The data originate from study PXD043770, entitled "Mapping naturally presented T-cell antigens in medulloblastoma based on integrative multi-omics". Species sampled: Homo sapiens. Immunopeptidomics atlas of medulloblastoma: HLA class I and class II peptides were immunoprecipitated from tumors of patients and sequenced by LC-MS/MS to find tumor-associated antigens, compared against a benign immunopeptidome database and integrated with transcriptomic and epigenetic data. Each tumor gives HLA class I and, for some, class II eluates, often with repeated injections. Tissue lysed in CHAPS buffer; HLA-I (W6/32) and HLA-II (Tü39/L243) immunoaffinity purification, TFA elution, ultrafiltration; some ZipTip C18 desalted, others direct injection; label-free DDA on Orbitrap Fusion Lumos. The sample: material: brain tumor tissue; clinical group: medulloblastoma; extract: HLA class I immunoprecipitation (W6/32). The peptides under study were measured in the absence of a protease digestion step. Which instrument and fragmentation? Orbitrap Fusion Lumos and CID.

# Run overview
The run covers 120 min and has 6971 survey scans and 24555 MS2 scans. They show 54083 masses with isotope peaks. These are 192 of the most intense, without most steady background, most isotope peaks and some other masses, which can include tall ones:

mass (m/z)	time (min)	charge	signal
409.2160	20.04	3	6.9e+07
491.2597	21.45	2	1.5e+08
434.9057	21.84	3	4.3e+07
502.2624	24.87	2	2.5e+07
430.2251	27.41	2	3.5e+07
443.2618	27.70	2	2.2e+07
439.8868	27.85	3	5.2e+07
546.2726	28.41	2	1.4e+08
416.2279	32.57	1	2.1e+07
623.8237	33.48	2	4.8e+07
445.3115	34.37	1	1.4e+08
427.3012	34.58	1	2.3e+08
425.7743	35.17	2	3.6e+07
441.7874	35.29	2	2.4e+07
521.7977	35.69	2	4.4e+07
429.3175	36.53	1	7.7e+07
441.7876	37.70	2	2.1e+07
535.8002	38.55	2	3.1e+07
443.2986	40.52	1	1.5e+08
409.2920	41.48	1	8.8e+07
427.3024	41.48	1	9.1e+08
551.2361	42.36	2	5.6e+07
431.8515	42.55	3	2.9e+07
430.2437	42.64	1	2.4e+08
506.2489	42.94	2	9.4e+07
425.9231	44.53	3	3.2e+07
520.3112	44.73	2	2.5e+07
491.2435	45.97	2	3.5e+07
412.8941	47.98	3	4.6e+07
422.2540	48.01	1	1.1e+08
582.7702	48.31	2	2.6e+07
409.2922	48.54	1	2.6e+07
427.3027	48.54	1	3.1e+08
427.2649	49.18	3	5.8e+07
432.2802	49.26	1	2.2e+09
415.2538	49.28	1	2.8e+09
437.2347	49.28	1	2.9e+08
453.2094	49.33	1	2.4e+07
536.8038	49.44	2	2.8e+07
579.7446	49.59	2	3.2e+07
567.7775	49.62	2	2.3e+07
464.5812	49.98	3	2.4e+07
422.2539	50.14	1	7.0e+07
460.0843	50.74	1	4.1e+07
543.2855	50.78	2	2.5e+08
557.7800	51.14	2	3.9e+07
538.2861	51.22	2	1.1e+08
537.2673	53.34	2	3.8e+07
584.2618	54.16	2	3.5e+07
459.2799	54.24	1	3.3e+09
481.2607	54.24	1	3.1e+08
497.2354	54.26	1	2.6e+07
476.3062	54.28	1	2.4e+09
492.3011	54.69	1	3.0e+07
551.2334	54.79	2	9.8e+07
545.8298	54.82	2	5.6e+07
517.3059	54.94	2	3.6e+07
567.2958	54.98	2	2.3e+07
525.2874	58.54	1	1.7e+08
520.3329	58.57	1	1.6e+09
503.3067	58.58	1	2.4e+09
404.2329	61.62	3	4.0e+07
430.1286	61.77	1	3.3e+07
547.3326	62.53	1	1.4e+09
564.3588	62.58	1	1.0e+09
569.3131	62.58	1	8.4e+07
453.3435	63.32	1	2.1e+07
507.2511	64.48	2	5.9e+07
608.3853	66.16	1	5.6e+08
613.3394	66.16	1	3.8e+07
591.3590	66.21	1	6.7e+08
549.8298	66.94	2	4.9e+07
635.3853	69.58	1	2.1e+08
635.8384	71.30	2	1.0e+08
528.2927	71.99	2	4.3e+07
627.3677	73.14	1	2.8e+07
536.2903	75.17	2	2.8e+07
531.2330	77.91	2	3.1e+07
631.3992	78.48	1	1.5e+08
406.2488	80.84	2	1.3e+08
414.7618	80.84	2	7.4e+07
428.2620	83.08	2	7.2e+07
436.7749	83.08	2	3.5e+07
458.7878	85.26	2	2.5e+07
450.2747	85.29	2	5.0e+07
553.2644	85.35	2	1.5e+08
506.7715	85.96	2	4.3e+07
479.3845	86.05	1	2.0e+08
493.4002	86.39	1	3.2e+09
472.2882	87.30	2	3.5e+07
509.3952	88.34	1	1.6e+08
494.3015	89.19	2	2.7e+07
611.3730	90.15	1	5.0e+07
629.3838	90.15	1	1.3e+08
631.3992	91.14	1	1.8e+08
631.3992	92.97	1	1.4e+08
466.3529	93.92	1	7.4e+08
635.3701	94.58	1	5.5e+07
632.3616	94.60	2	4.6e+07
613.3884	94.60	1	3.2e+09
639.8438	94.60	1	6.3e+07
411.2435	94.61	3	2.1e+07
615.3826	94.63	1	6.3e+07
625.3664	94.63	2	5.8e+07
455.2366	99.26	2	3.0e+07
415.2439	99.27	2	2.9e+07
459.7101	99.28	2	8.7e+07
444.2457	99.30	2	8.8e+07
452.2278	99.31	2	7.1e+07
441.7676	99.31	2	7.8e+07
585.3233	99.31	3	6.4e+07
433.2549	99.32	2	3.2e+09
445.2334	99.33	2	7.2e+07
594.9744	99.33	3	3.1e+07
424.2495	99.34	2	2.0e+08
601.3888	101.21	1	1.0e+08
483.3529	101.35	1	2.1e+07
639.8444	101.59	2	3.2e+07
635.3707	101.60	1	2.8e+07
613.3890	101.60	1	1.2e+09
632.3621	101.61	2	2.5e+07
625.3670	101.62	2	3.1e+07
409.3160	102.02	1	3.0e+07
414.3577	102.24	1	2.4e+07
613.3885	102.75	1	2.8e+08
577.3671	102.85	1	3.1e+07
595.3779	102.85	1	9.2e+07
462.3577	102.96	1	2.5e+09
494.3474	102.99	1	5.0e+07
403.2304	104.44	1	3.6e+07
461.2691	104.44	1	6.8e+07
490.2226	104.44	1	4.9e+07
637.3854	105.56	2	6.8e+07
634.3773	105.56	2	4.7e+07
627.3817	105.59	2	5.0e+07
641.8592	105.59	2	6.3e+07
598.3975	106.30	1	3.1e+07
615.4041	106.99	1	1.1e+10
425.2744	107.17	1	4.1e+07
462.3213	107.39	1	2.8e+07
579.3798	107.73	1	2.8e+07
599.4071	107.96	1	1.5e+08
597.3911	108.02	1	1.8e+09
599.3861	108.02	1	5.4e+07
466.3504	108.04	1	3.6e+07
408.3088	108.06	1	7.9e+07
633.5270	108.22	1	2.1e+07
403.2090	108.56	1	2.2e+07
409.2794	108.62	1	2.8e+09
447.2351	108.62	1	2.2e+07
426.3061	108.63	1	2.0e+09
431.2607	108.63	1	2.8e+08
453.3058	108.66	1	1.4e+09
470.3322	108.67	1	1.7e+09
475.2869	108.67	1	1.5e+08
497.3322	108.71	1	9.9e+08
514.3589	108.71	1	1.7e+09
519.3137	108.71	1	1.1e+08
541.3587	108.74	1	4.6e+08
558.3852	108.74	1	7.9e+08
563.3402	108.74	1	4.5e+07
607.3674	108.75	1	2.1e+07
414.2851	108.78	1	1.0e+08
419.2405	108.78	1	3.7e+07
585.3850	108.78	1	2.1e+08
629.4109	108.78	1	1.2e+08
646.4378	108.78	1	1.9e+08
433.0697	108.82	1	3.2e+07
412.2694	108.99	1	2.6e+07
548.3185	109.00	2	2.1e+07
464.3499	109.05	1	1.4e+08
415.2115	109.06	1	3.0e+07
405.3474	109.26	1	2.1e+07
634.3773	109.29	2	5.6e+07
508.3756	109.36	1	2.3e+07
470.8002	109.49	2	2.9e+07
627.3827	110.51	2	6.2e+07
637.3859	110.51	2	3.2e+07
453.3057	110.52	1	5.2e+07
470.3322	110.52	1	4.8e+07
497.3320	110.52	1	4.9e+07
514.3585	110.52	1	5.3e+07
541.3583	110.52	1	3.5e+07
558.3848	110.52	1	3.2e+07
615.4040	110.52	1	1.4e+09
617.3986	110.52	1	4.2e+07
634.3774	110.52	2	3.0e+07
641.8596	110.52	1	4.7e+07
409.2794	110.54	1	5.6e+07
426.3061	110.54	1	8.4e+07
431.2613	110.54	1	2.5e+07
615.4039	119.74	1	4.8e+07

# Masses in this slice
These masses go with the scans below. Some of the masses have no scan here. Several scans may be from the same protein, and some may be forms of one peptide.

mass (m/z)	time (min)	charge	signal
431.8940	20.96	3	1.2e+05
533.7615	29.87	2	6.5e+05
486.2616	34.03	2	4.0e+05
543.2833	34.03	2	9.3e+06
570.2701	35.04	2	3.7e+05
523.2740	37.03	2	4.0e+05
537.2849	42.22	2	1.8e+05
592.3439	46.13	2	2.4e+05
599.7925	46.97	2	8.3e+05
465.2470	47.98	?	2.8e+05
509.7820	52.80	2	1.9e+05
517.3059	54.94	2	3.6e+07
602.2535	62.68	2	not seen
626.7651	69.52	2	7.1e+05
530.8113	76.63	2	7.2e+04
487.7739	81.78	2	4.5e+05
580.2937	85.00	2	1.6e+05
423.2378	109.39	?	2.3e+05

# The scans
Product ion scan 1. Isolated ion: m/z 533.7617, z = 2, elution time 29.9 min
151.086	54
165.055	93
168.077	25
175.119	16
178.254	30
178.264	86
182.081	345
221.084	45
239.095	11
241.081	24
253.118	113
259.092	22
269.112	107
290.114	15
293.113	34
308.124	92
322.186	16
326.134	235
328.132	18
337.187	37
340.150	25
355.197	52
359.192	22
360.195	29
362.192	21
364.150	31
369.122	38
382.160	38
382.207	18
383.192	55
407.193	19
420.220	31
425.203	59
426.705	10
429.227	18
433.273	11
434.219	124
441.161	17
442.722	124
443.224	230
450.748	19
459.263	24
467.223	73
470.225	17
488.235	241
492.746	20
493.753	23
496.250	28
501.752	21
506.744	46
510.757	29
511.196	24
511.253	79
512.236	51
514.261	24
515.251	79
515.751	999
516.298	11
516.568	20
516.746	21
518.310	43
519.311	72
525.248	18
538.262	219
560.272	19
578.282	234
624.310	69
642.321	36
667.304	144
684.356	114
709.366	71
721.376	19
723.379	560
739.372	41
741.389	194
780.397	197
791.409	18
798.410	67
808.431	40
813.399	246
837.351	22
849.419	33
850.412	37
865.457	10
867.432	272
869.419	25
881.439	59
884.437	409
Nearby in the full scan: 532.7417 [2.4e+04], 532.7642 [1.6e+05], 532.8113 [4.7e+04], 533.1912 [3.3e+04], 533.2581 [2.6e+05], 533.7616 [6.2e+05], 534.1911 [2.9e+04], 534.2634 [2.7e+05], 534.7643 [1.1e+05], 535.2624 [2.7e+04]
Ions assigned: y1 = 182.08 | b2-H2O = 241.08 | b2 = 259.09 | y2 = 269.11 | y3-H2O = 308.12 | y3 = 326.13 | b3-H2O = 340.15 | b6-H2O^2+ = 362.19 | y4-H2O = 407.19 | y4 = 425.20 | b8-H2O^2+ = 434.22 | b8^2+ = 443.22 | b4-H2O = 496.25 | b4 = 514.26 | parent-NH3^2+ = 525.25 | b5-H2O = 624.31 | b5 = 642.32 | y6 = 709.37 | b6-H2O = 723.38 | b6 = 741.39 | b7-H2O = 780.40 | y7-NH3 = 791.41 | b7 = 798.41 | y7 = 808.43 | b8-H2O = 867.43
Top hit: EEVRQVGSY (confidence 99%)
Source protein: Interleukin enhancer-binding factor 2 (ILF2, Q12905)

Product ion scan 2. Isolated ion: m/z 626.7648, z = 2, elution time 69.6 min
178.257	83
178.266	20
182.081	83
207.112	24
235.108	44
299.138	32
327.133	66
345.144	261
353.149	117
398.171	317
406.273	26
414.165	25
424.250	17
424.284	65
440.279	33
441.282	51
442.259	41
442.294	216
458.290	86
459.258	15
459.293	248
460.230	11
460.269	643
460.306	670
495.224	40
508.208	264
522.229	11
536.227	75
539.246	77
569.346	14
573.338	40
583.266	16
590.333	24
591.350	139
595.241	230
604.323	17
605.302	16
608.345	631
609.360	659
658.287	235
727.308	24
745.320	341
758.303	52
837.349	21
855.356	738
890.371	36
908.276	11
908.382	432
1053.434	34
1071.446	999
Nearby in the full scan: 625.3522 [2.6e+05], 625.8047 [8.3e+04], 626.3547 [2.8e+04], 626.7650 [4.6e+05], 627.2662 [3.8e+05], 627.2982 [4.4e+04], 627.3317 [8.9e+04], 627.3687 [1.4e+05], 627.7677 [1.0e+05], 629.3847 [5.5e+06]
Ions assigned: y1 = 182.08 | a2 = 207.11 | b2 = 235.11 | y2-H2O = 327.13 | y2 = 345.14 | b3 = 398.17 | int. YSY = 414.17 | b4 = 495.22 | y3 = 508.21 | y4 = 595.24 | b5 = 658.29 | b6-H2O = 727.31 | b6 = 745.32 | y5 = 758.30 | y6-H2O = 837.35 | y6 = 855.36 | b7-H2O = 890.37 | b7 = 908.38 | b8-H2O = 1053.43 | b8 = 1071.45
Top hit: YAYPYSYYY (confidence 99%)
Source protein: Leukocyte receptor cluster member 8 (LENG8, Q96PV6)

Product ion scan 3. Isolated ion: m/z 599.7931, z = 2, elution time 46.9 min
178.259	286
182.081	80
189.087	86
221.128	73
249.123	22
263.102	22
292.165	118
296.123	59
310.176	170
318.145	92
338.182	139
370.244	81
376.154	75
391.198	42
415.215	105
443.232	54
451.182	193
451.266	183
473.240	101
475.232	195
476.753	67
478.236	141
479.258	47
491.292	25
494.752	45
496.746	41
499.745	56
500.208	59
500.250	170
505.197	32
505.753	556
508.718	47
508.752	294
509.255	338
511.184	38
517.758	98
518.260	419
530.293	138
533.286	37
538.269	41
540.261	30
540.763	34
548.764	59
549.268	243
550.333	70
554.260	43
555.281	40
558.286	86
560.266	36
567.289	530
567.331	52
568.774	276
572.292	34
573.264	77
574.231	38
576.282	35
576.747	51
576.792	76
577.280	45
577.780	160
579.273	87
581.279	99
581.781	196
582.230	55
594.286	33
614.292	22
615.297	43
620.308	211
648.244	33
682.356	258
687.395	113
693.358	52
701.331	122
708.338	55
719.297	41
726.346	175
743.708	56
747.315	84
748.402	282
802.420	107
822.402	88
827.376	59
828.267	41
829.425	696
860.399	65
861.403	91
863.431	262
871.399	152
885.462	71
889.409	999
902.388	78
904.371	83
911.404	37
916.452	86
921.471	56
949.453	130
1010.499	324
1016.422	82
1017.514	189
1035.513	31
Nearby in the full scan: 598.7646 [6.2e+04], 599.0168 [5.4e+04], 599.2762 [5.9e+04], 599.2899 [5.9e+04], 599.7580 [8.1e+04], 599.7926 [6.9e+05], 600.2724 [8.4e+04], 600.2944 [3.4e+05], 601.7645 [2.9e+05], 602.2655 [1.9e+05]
Ions assigned: y1 = 182.08 | b2 = 189.09 | y2-H2O = 292.17 | y2 = 310.18 | b3-H2O = 318.15 | int. FDK = 391.20 | b4 = 451.18 | y3 = 473.24 | y7-H2O^2+ = 496.75 | b8-H2O^2+ = 500.25 | y7^2+ = 505.75 | b8^2+ = 509.26 | int. FDKF = 538.27 | y8-H2O^2+ = 540.26 | y8-H2O^2+ isotope = 540.76 | y8^2+ = 549.27 | int. DKFY = 554.26 | int. KFYK = 567.33 | b5 = 579.27 | y4 = 620.31 | b6-H2O = 708.34 | b6 = 726.35 | y5 = 748.40 | y6 = 863.43 | b7-H2O = 871.40 | b7 = 889.41 | y7 = 1010.50
Top hit: TSFDKFYKY (confidence 99%)
Source protein: Dual specificity mitogen-activated protein kinase kinase 4 (MAP2K4, P45985)

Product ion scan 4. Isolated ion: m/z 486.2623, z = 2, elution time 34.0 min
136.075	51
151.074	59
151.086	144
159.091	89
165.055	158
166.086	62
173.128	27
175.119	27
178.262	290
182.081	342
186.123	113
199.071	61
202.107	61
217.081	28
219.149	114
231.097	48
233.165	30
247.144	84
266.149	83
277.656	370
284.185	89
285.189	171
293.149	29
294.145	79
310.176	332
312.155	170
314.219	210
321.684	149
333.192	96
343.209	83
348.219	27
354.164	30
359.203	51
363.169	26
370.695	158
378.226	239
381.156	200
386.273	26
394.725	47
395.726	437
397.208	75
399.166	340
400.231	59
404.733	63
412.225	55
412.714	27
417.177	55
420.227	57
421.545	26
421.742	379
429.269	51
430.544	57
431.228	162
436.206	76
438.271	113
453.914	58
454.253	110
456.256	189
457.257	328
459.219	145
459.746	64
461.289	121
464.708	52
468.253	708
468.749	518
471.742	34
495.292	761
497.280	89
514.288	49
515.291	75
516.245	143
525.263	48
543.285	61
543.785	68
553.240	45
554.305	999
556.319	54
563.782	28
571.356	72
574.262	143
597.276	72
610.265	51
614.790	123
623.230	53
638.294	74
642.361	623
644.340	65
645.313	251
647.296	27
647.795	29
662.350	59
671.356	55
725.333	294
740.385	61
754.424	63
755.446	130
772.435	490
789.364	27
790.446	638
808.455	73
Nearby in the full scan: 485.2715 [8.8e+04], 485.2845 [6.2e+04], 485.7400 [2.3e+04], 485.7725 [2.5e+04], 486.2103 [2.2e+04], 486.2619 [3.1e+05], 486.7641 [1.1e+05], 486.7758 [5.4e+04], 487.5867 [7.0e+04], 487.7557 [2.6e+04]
Ions assigned: immonium Y = 136.08 | y1 = 182.08 | b2-H2O = 199.07 | b2 = 217.08 | y2-NH3 = 293.15 | y2 = 310.18 | b3-H2O = 312.16 | int. GKK = 314.22 | y5^2+ = 321.68 | int. FGK = 333.19 | y6^2+ = 378.23 | b7^2+ = 395.73 | y7^2+ = 421.74 | y3 = 438.27 | b4-H2O = 459.22 | int. FGKK = 461.29 | y4 = 495.29 | b5-H2O = 516.25 | y5 = 642.36 | b6-H2O = 644.34 | b6 = 662.35 | y6 = 755.45 | b7-H2O = 772.44 | b7 = 790.45
Top hit: ESLFGKKY (confidence 99%)
Source protein: Four and a half LIM domains protein 2 (FHL2, Q14192)

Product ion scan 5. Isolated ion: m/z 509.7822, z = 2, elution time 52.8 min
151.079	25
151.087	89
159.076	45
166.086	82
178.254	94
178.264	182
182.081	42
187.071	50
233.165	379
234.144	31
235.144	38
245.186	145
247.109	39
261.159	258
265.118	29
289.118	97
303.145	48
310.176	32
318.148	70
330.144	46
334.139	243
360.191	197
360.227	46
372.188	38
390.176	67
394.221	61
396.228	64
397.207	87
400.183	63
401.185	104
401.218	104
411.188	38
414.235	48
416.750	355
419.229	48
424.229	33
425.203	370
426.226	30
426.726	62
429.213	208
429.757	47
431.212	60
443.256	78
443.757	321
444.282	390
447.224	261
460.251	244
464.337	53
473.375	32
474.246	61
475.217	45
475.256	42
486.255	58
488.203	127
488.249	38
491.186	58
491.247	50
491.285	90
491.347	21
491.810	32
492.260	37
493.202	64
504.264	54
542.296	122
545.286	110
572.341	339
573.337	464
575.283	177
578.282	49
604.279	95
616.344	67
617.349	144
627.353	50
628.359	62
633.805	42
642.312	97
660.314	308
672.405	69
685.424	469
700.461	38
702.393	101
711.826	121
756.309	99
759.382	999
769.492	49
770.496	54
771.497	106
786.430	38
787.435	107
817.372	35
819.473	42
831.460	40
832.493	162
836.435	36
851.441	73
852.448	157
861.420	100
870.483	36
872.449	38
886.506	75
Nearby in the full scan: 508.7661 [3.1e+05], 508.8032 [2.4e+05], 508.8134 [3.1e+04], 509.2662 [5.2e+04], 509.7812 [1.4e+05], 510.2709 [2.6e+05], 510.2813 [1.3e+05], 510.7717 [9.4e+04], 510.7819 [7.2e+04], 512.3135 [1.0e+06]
Ions assigned: a2 = 159.08 | b2 = 187.07 | y2 = 234.14 | b3 = 334.14 | y7^2+ = 416.75 | a4 = 419.23 | b4-H2O = 429.21 | y8-NH3^2+ = 443.76 | y4 = 444.28 | b4 = 447.22 | y5 = 572.34 | b5 = 575.28 | y6 = 685.42 | y7 = 832.49 | b8 = 872.45 | y8-NH3 = 886.51
Top hit: DAFLQPLSK (confidence 99%)
Source protein: DNA mismatch repair protein Mlh1 (MLH1, P40692)

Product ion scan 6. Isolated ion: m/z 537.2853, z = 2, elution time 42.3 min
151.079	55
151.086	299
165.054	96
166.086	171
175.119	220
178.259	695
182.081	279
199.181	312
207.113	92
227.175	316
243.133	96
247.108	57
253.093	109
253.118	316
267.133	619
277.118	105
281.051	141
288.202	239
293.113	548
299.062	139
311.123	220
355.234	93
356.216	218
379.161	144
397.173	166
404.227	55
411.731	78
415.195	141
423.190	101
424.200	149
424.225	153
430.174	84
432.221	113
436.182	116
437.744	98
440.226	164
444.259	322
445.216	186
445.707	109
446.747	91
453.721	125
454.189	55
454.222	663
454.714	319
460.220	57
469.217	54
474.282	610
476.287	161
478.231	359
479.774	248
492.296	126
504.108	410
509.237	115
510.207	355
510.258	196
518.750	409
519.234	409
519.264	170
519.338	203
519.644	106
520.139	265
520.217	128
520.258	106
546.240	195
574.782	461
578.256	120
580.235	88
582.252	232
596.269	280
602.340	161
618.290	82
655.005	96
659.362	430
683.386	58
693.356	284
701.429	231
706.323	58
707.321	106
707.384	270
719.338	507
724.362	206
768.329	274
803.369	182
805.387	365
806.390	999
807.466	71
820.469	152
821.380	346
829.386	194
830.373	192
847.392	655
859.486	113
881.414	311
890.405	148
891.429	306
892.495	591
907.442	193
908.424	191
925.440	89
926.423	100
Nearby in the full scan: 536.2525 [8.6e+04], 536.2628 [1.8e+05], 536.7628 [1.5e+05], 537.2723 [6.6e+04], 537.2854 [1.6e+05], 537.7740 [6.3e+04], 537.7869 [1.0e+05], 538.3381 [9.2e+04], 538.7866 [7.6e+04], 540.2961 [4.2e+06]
Ions assigned: y1 = 182.08 | a2 = 199.18 | b2 = 227.18 | y2-H2O = 293.11 | y2 = 311.12 | b3 = 355.23 | y7-H2O^2+ = 415.20 | y7^2+ = 424.20 | b8-H2O^2+ = 437.74 | b8^2+ = 446.75 | y5 = 618.29 | y6 = 719.34 | y7-H2O = 829.39 | y7-NH3 = 830.37 | y7 = 847.39 | b8 = 892.50
Top hit: LLQTVHAEY (confidence 99%)
Source protein: KH homology domain-containing protein 4 (KHDC4, Q7Z7F0)

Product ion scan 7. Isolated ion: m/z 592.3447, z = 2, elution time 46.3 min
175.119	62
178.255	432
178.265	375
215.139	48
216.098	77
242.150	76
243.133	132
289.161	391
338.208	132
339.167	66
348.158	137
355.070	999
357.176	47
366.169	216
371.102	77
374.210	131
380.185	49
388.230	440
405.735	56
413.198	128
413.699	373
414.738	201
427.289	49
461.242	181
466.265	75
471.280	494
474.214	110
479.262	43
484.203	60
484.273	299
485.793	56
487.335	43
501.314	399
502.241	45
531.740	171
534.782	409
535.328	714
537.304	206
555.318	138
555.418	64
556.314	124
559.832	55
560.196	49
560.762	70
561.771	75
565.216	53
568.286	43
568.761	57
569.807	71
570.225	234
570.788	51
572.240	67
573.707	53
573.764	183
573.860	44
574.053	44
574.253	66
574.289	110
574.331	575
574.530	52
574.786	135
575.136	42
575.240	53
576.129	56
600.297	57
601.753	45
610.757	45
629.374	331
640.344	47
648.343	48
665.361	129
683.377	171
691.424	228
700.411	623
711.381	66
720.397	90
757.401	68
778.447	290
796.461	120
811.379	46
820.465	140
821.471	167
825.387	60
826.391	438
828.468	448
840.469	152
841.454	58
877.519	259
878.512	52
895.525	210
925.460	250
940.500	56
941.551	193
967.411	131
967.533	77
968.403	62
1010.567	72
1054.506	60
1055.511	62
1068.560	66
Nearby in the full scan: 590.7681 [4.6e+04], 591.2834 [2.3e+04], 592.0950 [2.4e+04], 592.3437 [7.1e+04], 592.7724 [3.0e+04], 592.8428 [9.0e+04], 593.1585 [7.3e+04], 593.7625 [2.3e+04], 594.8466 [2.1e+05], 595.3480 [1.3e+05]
Ions assigned: y1 = 175.12 | a2 = 215.14 | b2 = 243.13 | y2 = 289.16 | b3-H2O = 338.21 | y3 = 388.23 | y7^2+ = 414.74 | b4-H2O = 466.27 | y8^2+ = 471.28 | b4 = 484.27 | y4 = 501.31 | b5-H2O = 537.30 | b5 = 555.32 | y5 = 629.37 | b6-H2O = 665.36 | b6 = 683.38 | y6 = 700.41 | b7-H2O = 778.45 | b7 = 796.46 | y7 = 828.47 | b8-H2O = 877.52 | b8 = 895.53 | y8 = 941.55
Top hit: EIIQAQLVNR (confidence 99%)
Source protein: Centrosomal protein of 63 kDa (CEP63, Q96MT8)

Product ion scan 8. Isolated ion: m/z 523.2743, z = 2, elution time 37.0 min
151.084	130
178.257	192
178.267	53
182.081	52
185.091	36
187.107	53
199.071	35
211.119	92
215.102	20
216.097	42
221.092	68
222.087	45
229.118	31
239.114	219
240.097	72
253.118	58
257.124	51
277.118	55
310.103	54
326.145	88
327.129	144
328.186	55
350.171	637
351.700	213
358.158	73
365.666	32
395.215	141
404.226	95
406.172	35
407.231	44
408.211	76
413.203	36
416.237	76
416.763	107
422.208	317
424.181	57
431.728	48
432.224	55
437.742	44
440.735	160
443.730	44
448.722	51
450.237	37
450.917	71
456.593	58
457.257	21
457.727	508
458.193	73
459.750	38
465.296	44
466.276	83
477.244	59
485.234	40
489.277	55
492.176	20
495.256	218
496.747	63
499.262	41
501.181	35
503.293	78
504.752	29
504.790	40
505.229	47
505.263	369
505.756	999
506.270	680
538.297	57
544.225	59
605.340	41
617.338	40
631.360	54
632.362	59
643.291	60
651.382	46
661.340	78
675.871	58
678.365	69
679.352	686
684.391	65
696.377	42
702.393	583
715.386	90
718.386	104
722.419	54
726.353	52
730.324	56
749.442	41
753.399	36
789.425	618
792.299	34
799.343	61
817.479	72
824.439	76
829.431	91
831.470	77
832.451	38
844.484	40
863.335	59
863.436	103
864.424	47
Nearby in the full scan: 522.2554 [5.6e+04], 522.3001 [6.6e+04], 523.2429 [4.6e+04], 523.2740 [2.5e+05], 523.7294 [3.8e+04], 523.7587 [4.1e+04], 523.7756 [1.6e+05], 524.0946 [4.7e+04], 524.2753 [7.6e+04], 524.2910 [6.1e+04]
Ions assigned: int. SP = 185.09 | int. QS = 216.10 | b2-H2O = 239.11 | b2-NH3 = 240.10 | y2 = 253.12 | b2 = 257.12 | b3-H2O = 326.15 | b3-NH3 = 327.13 | y3 = 350.17 | y6^2+ = 351.70 | y7^2+ = 395.22 | b4-NH3 = 424.18 | b8-H2O^2+ = 431.73 | b8-NH3^2+ = 432.22 | b8^2+ = 440.74 | y8-H2O^2+ = 450.24 | y4 = 506.27 | y5 = 605.34 | b6-H2O = 678.37 | b6-NH3 = 679.35 | b6 = 696.38 | y6 = 702.39 | y7 = 789.43 | b8-NH3 = 863.44
Top hit: QQSPVRPSF (confidence 99%)
Source protein: Histone-lysine N-methyltransferase 2C (KMT2C, Q8NEZ4)

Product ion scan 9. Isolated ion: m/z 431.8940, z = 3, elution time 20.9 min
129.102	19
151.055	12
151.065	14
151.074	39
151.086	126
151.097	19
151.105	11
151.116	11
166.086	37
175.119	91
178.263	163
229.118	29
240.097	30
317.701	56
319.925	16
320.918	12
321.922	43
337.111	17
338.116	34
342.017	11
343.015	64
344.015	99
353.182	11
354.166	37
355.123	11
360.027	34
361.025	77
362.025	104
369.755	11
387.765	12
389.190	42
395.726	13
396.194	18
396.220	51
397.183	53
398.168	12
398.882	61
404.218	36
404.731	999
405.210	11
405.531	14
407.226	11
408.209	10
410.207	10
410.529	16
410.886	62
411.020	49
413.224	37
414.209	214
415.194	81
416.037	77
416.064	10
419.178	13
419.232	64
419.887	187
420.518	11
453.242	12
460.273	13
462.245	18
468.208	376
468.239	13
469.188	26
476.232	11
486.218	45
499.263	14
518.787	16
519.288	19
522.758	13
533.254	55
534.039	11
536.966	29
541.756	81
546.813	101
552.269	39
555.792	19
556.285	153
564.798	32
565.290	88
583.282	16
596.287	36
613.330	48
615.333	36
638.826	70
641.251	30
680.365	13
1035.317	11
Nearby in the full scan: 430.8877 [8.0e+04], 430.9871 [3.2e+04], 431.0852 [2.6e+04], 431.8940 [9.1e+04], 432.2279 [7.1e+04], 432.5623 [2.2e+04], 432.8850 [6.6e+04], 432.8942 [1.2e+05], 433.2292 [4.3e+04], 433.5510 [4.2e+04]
Ions assigned: y1 = 166.09 | b2-H2O = 240.10 | b3-H2O = 353.18 | b3-NH3 = 354.17 | y6-H2O^2+ = 395.73 | y6-NH3^2+ = 396.22 | y6^2+ = 404.73 | y7-H2O^2+ = 453.24 | y7^2+ = 462.25 | b4-H2O = 468.21 | b4-NH3 = 469.19 | b4 = 486.22 | y8^2+ = 518.79 | y8^2+ isotope = 519.29 | y4 = 552.27 | b9-H2O^2+ = 555.79 | b9-NH3^2+ = 556.29 | b9^2+ = 564.80 | y5 = 680.37
Top hit: QELDKKKEEF (confidence 99%)
Source protein: Protein ERGIC-53 (LMAN1, P49257)

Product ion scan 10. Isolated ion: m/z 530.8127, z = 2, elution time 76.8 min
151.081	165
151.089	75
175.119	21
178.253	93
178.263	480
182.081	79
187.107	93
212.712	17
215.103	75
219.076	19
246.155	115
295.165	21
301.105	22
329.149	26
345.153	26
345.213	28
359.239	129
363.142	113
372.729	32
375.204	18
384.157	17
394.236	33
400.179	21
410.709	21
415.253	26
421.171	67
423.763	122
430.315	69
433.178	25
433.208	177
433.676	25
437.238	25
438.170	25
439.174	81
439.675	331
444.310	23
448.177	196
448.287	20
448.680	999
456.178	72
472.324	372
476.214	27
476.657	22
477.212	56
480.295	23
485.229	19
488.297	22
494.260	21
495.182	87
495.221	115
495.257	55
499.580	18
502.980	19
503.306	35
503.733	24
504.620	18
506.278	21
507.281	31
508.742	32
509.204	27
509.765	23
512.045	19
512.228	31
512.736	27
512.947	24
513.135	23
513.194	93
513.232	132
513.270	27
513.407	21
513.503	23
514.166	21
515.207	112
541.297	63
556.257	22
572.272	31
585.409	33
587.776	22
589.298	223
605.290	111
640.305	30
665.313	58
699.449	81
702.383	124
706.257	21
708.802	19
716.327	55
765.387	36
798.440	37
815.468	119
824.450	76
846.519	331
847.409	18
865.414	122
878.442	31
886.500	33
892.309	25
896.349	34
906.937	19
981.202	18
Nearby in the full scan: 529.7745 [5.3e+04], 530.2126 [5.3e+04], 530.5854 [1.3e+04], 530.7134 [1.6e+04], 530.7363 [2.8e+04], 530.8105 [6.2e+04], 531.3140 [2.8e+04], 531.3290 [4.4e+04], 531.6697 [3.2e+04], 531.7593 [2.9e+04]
Ions assigned: y1 = 175.12 | a2 = 187.11 | b2 = 215.10 | y2 = 246.16 | y3 = 359.24 | int. FNI = 375.20 | y7-NH3^2+ = 415.25 | y7^2+ = 423.76 | y4 = 472.32 | b4 = 476.21 | b5-NH3 = 572.27 | y5 = 585.41 | b5 = 589.30 | y6 = 699.45 | b6 = 702.38 | b7-NH3 = 798.44 | b7 = 815.47 | y7 = 846.52 | b8 = 886.50
Top hit: DVFNIILAR (confidence 99%)
Source protein: Intermembrane lipid transfer protein VPS13C (VPS13C, Q709C8)

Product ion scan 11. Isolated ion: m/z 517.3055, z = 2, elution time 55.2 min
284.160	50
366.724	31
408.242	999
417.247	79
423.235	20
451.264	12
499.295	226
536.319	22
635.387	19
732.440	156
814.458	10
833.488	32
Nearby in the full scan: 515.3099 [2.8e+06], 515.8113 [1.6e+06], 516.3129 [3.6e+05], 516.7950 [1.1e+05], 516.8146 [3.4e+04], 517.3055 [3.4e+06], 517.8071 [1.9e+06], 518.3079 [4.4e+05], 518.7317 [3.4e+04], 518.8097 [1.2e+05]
Ions assigned: b3-H2O = 284.16 | y6^2+ = 366.72 | y7-H2O^2+ = 408.24 | y7^2+ = 417.25 | y3 = 423.24 | y4 = 536.32 | y5 = 635.39 | y6 = 732.44 | y7 = 833.49
Top hit: ISTPVIRTF (confidence 99%)
Source protein: Constitutive coactivator of PPAR-gamma-like protein 1 (FAM120A, Q9NZB2)

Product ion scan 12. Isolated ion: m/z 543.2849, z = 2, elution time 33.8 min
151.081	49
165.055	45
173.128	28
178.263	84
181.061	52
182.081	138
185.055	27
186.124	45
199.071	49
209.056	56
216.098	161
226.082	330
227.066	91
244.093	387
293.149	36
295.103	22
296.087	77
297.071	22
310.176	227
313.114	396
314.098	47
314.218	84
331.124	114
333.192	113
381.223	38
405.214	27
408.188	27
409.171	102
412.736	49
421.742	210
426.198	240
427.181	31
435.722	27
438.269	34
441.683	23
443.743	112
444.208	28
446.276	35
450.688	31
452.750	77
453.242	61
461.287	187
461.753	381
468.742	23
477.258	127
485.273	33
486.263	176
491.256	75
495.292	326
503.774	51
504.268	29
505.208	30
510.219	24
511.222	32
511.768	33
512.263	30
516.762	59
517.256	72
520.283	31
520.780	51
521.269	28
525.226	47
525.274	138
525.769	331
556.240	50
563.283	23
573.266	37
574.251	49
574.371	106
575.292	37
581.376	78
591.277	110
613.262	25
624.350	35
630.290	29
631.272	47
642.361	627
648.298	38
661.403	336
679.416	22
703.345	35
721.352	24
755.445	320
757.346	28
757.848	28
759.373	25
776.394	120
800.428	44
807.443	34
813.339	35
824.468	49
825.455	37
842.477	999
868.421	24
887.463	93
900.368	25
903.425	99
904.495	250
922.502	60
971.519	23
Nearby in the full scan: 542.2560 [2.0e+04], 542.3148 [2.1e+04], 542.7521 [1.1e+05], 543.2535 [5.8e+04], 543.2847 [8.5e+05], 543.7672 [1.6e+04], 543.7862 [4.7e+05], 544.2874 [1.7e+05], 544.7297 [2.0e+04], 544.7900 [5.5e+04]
Compared with scan 4, this peptide measures about 114.05 Da heavier. The peaks in common include that scan's y1, y2, y3, y4, y5, y6 and y7^2+. Shifted by that mass, divided by the ion's charge: that scan's b2 to 331.12 (b3 here), b6 to 776.39 (b7 here), b7 to 904.50 (b8 here), b7^2+ to 452.75 (b8^2+ here).
Ions assigned: y1 = 182.08 | int. GK = 186.12 | a2 = 216.10 | b2-H2O = 226.08 | b2-NH3 = 227.07 | b2 = 244.09 | y2-NH3 = 293.15 | y2 = 310.18 | b3-H2O = 313.11 | b3-NH3 = 314.10 | int. GKK = 314.22 | b3 = 331.12 | int. FGK = 333.19 | int. SLFG = 405.21 | y7-H2O^2+ = 412.74 | y7^2+ = 421.74 | b4-H2O = 426.20 | b4-NH3 = 427.18 | y3 = 438.27 | b8-H2O^2+ = 443.74 | b4 = 444.21 | int. LFGK = 446.28 | b8^2+ = 452.75 | int. FGKK = 461.29 | y8-H2O^2+ = 477.26 | y8^2+ = 486.26 | y4 = 495.29 | a5 = 563.28 | b5-H2O = 573.27 | b5-NH3 = 574.25 | b5 = 591.28 | b6-H2O = 630.29 | b6-NH3 = 631.27 | y5 = 642.36 | b6 = 648.30 | y6 = 755.45 | b7-NH3 = 759.37 | b7 = 776.39 | y7-H2O = 824.47 | y7-NH3 = 825.46 | y7 = 842.48 | b8-NH3 = 887.46 | b8 = 904.50 | y8 = 971.52
Top hit: NESLFGKKY (confidence 99%)
Source protein: Four and a half LIM domains protein 2 (FHL2, Q14192)

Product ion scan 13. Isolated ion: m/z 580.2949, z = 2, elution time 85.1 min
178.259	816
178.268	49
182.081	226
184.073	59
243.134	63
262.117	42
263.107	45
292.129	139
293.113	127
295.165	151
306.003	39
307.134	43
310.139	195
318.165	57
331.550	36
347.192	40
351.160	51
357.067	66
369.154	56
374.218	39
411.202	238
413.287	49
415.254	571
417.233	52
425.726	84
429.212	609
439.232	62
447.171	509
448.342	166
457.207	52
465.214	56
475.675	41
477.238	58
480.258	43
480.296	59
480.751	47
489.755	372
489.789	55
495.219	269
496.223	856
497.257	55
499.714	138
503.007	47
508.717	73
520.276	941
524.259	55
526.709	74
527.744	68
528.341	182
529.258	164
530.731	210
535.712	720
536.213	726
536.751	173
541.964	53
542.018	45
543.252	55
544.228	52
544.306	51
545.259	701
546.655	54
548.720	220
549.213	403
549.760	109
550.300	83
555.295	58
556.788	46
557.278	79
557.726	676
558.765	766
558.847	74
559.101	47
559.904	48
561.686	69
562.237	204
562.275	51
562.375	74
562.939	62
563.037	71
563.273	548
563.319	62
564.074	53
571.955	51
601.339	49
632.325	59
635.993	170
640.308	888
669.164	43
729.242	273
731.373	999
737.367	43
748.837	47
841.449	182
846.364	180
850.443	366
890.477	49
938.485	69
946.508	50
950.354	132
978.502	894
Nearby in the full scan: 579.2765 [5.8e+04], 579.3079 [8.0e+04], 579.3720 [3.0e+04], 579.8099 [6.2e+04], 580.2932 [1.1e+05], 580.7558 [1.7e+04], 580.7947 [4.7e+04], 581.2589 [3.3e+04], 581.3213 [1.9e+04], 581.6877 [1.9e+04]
Ions assigned: y1 = 182.08 | b2 = 243.13 | y2-H2O = 292.13 | y2-NH3 = 293.11 | y2 = 310.14 | b3-H2O = 411.20 | b3 = 429.21 | y4 = 520.28 | int. PNPLQ = 550.30 | b5 = 640.31 | y6 = 731.37 | b6 = 737.37 | b7 = 850.44 | b8 = 978.50
Top hit: ELWPNPLQY (confidence 99%)
Source protein: Testis-specific Y-encoded-like protein 4 (TSPYL4, Q9UJ04)

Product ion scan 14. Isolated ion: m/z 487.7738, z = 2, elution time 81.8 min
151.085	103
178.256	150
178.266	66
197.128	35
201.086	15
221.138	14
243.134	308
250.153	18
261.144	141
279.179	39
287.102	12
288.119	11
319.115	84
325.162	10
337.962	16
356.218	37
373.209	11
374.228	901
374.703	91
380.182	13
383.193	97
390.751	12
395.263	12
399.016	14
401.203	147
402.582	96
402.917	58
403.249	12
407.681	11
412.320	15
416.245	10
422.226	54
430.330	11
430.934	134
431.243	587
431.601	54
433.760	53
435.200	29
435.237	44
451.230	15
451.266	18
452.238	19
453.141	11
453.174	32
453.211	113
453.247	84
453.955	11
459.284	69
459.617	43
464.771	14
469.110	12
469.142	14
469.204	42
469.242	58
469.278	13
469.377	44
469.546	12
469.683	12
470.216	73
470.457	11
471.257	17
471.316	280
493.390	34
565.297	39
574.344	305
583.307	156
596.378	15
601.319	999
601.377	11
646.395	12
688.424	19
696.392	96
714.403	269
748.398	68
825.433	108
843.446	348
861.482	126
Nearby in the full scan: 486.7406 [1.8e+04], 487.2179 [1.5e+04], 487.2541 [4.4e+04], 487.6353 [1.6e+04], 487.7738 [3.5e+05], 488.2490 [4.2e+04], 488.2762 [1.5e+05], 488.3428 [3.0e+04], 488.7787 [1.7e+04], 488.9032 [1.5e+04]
Ions assigned: b2 = 201.09 | y2-H2O = 243.13 | y2 = 261.14 | b3 = 288.12 | y3-H2O = 356.22 | a4 = 373.21 | y3 = 374.23 | b4-H2O = 383.19 | b4 = 401.20 | y5 = 574.34 | b6-H2O = 583.31 | b6 = 601.32 | b7-H2O = 696.39 | b7 = 714.40 | b8-H2O = 825.43 | b8 = 843.45
Top hit: AESISLLEL (confidence 99%)
Source protein: Double-strand-break repair protein rad21 homolog (RAD21, O60216)

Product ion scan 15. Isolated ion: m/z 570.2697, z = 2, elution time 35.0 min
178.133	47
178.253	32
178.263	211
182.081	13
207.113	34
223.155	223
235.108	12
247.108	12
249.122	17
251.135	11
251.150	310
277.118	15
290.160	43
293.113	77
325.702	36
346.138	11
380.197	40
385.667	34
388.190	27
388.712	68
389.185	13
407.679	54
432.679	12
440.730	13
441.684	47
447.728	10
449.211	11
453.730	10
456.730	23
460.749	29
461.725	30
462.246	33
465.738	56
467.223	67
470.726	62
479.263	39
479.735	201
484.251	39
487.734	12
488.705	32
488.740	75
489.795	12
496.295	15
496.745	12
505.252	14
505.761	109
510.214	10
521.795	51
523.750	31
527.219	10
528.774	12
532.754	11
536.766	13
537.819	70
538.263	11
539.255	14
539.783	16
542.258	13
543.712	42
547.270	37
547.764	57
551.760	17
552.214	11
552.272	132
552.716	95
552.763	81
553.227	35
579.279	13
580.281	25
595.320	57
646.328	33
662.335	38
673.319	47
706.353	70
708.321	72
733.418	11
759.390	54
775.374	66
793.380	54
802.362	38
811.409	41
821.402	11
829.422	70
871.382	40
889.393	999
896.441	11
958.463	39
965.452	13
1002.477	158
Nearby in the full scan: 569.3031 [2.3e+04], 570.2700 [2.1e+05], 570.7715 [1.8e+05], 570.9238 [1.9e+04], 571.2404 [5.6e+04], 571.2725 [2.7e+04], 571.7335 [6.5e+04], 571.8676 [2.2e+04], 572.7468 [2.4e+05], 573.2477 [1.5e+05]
Ions assigned: y1 = 182.08 | int. SF-CO = 207.11 | a2 = 223.16 | int. SF = 235.11 | int. FE-CO = 249.12 | b2 = 251.15 | int. FE = 277.12 | y2-H2O = 293.11 | b4-H2O = 449.21 | b4 = 467.22 | b8-H2O^2+ = 470.73 | b8^2+ = 479.74 | b5 = 595.32 | y5 = 673.32 | y6 = 802.36 | b7-H2O = 811.41 | b7 = 829.42 | y7-H2O = 871.38 | y7 = 889.39 | b8 = 958.46 | y8 = 1002.48
Top hit: HISEKSFEY (confidence 99%)
Source protein: Zinc finger protein 420 (ZNF420, Q8TAQ5)

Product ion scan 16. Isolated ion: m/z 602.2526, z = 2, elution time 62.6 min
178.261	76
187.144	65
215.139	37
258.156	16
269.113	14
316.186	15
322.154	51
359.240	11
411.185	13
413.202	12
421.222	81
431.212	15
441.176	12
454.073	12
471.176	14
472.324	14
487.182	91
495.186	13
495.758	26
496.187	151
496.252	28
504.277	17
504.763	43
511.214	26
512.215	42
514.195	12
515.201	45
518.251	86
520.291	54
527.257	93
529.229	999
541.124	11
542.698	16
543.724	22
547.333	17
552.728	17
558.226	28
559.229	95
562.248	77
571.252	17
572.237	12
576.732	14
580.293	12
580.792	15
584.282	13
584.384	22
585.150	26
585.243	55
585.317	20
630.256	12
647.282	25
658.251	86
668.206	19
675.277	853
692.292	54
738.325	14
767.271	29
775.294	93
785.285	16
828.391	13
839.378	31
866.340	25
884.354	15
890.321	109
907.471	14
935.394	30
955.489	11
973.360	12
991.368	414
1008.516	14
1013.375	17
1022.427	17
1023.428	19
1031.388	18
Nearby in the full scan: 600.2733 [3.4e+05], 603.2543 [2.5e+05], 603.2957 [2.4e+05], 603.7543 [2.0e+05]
Ions assigned: y2 = 269.11 | b3 = 441.18 | b4-NH3 = 495.19 | y4-H2O = 511.21 | b4 = 512.22 | y4 = 529.23 | a5 = 647.28 | b5-NH3 = 658.25 | b5 = 675.28 | y5 = 692.29 | b7 = 935.39 | b8 = 1022.43 | b8 isotope = 1023.43
Top hit: YNYAYPYSY (confidence 99%)
Source protein: Leukocyte receptor cluster member 8 (LENG8, Q96PV6)

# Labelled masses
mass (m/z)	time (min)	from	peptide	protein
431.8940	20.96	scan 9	QELDKKKEEF	LMAN1
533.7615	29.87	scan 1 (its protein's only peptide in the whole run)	EEVRQVGSY	ILF2 (rests on one peptide)
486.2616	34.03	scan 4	ESLFGKKY	FHL2
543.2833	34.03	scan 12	NESLFGKKY	FHL2
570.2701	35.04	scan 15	HISEKSFEY	ZNF420
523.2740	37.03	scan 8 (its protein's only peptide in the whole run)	QQSPVRPSF	KMT2C (rests on one peptide)
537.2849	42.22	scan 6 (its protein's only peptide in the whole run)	LLQTVHAEY	KHDC4 (rests on one peptide)
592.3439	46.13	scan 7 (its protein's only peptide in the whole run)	EIIQAQLVNR	CEP63 (rests on one peptide)
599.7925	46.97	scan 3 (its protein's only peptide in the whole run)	TSFDKFYKY	MAP2K4 (rests on one peptide)
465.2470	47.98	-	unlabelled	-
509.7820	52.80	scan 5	DAFLQPLSK	MLH1
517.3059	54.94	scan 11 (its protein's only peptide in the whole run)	ISTPVIRTF	FAM120A (rests on one peptide)
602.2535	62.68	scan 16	YNYAYPYSY	LENG8
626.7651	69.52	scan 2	YAYPYSYYY	LENG8
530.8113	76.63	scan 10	DVFNIILAR	VPS13C
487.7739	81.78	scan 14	AESISLLEL	RAD21
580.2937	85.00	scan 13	ELWPNPLQY	TSPYL4
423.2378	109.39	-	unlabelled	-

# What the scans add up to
- Scans 2 and 16: 2 peptides of Leukocyte receptor cluster member 8 (LENG8, Q96PV6). These scans cover residues 93-103 of its 800 residues.
- Scans 4 and 12: 2 peptides of Four and a half LIM domains protein 2 (FHL2, Q14192). These scans cover residues 11-19 of its 279 residues.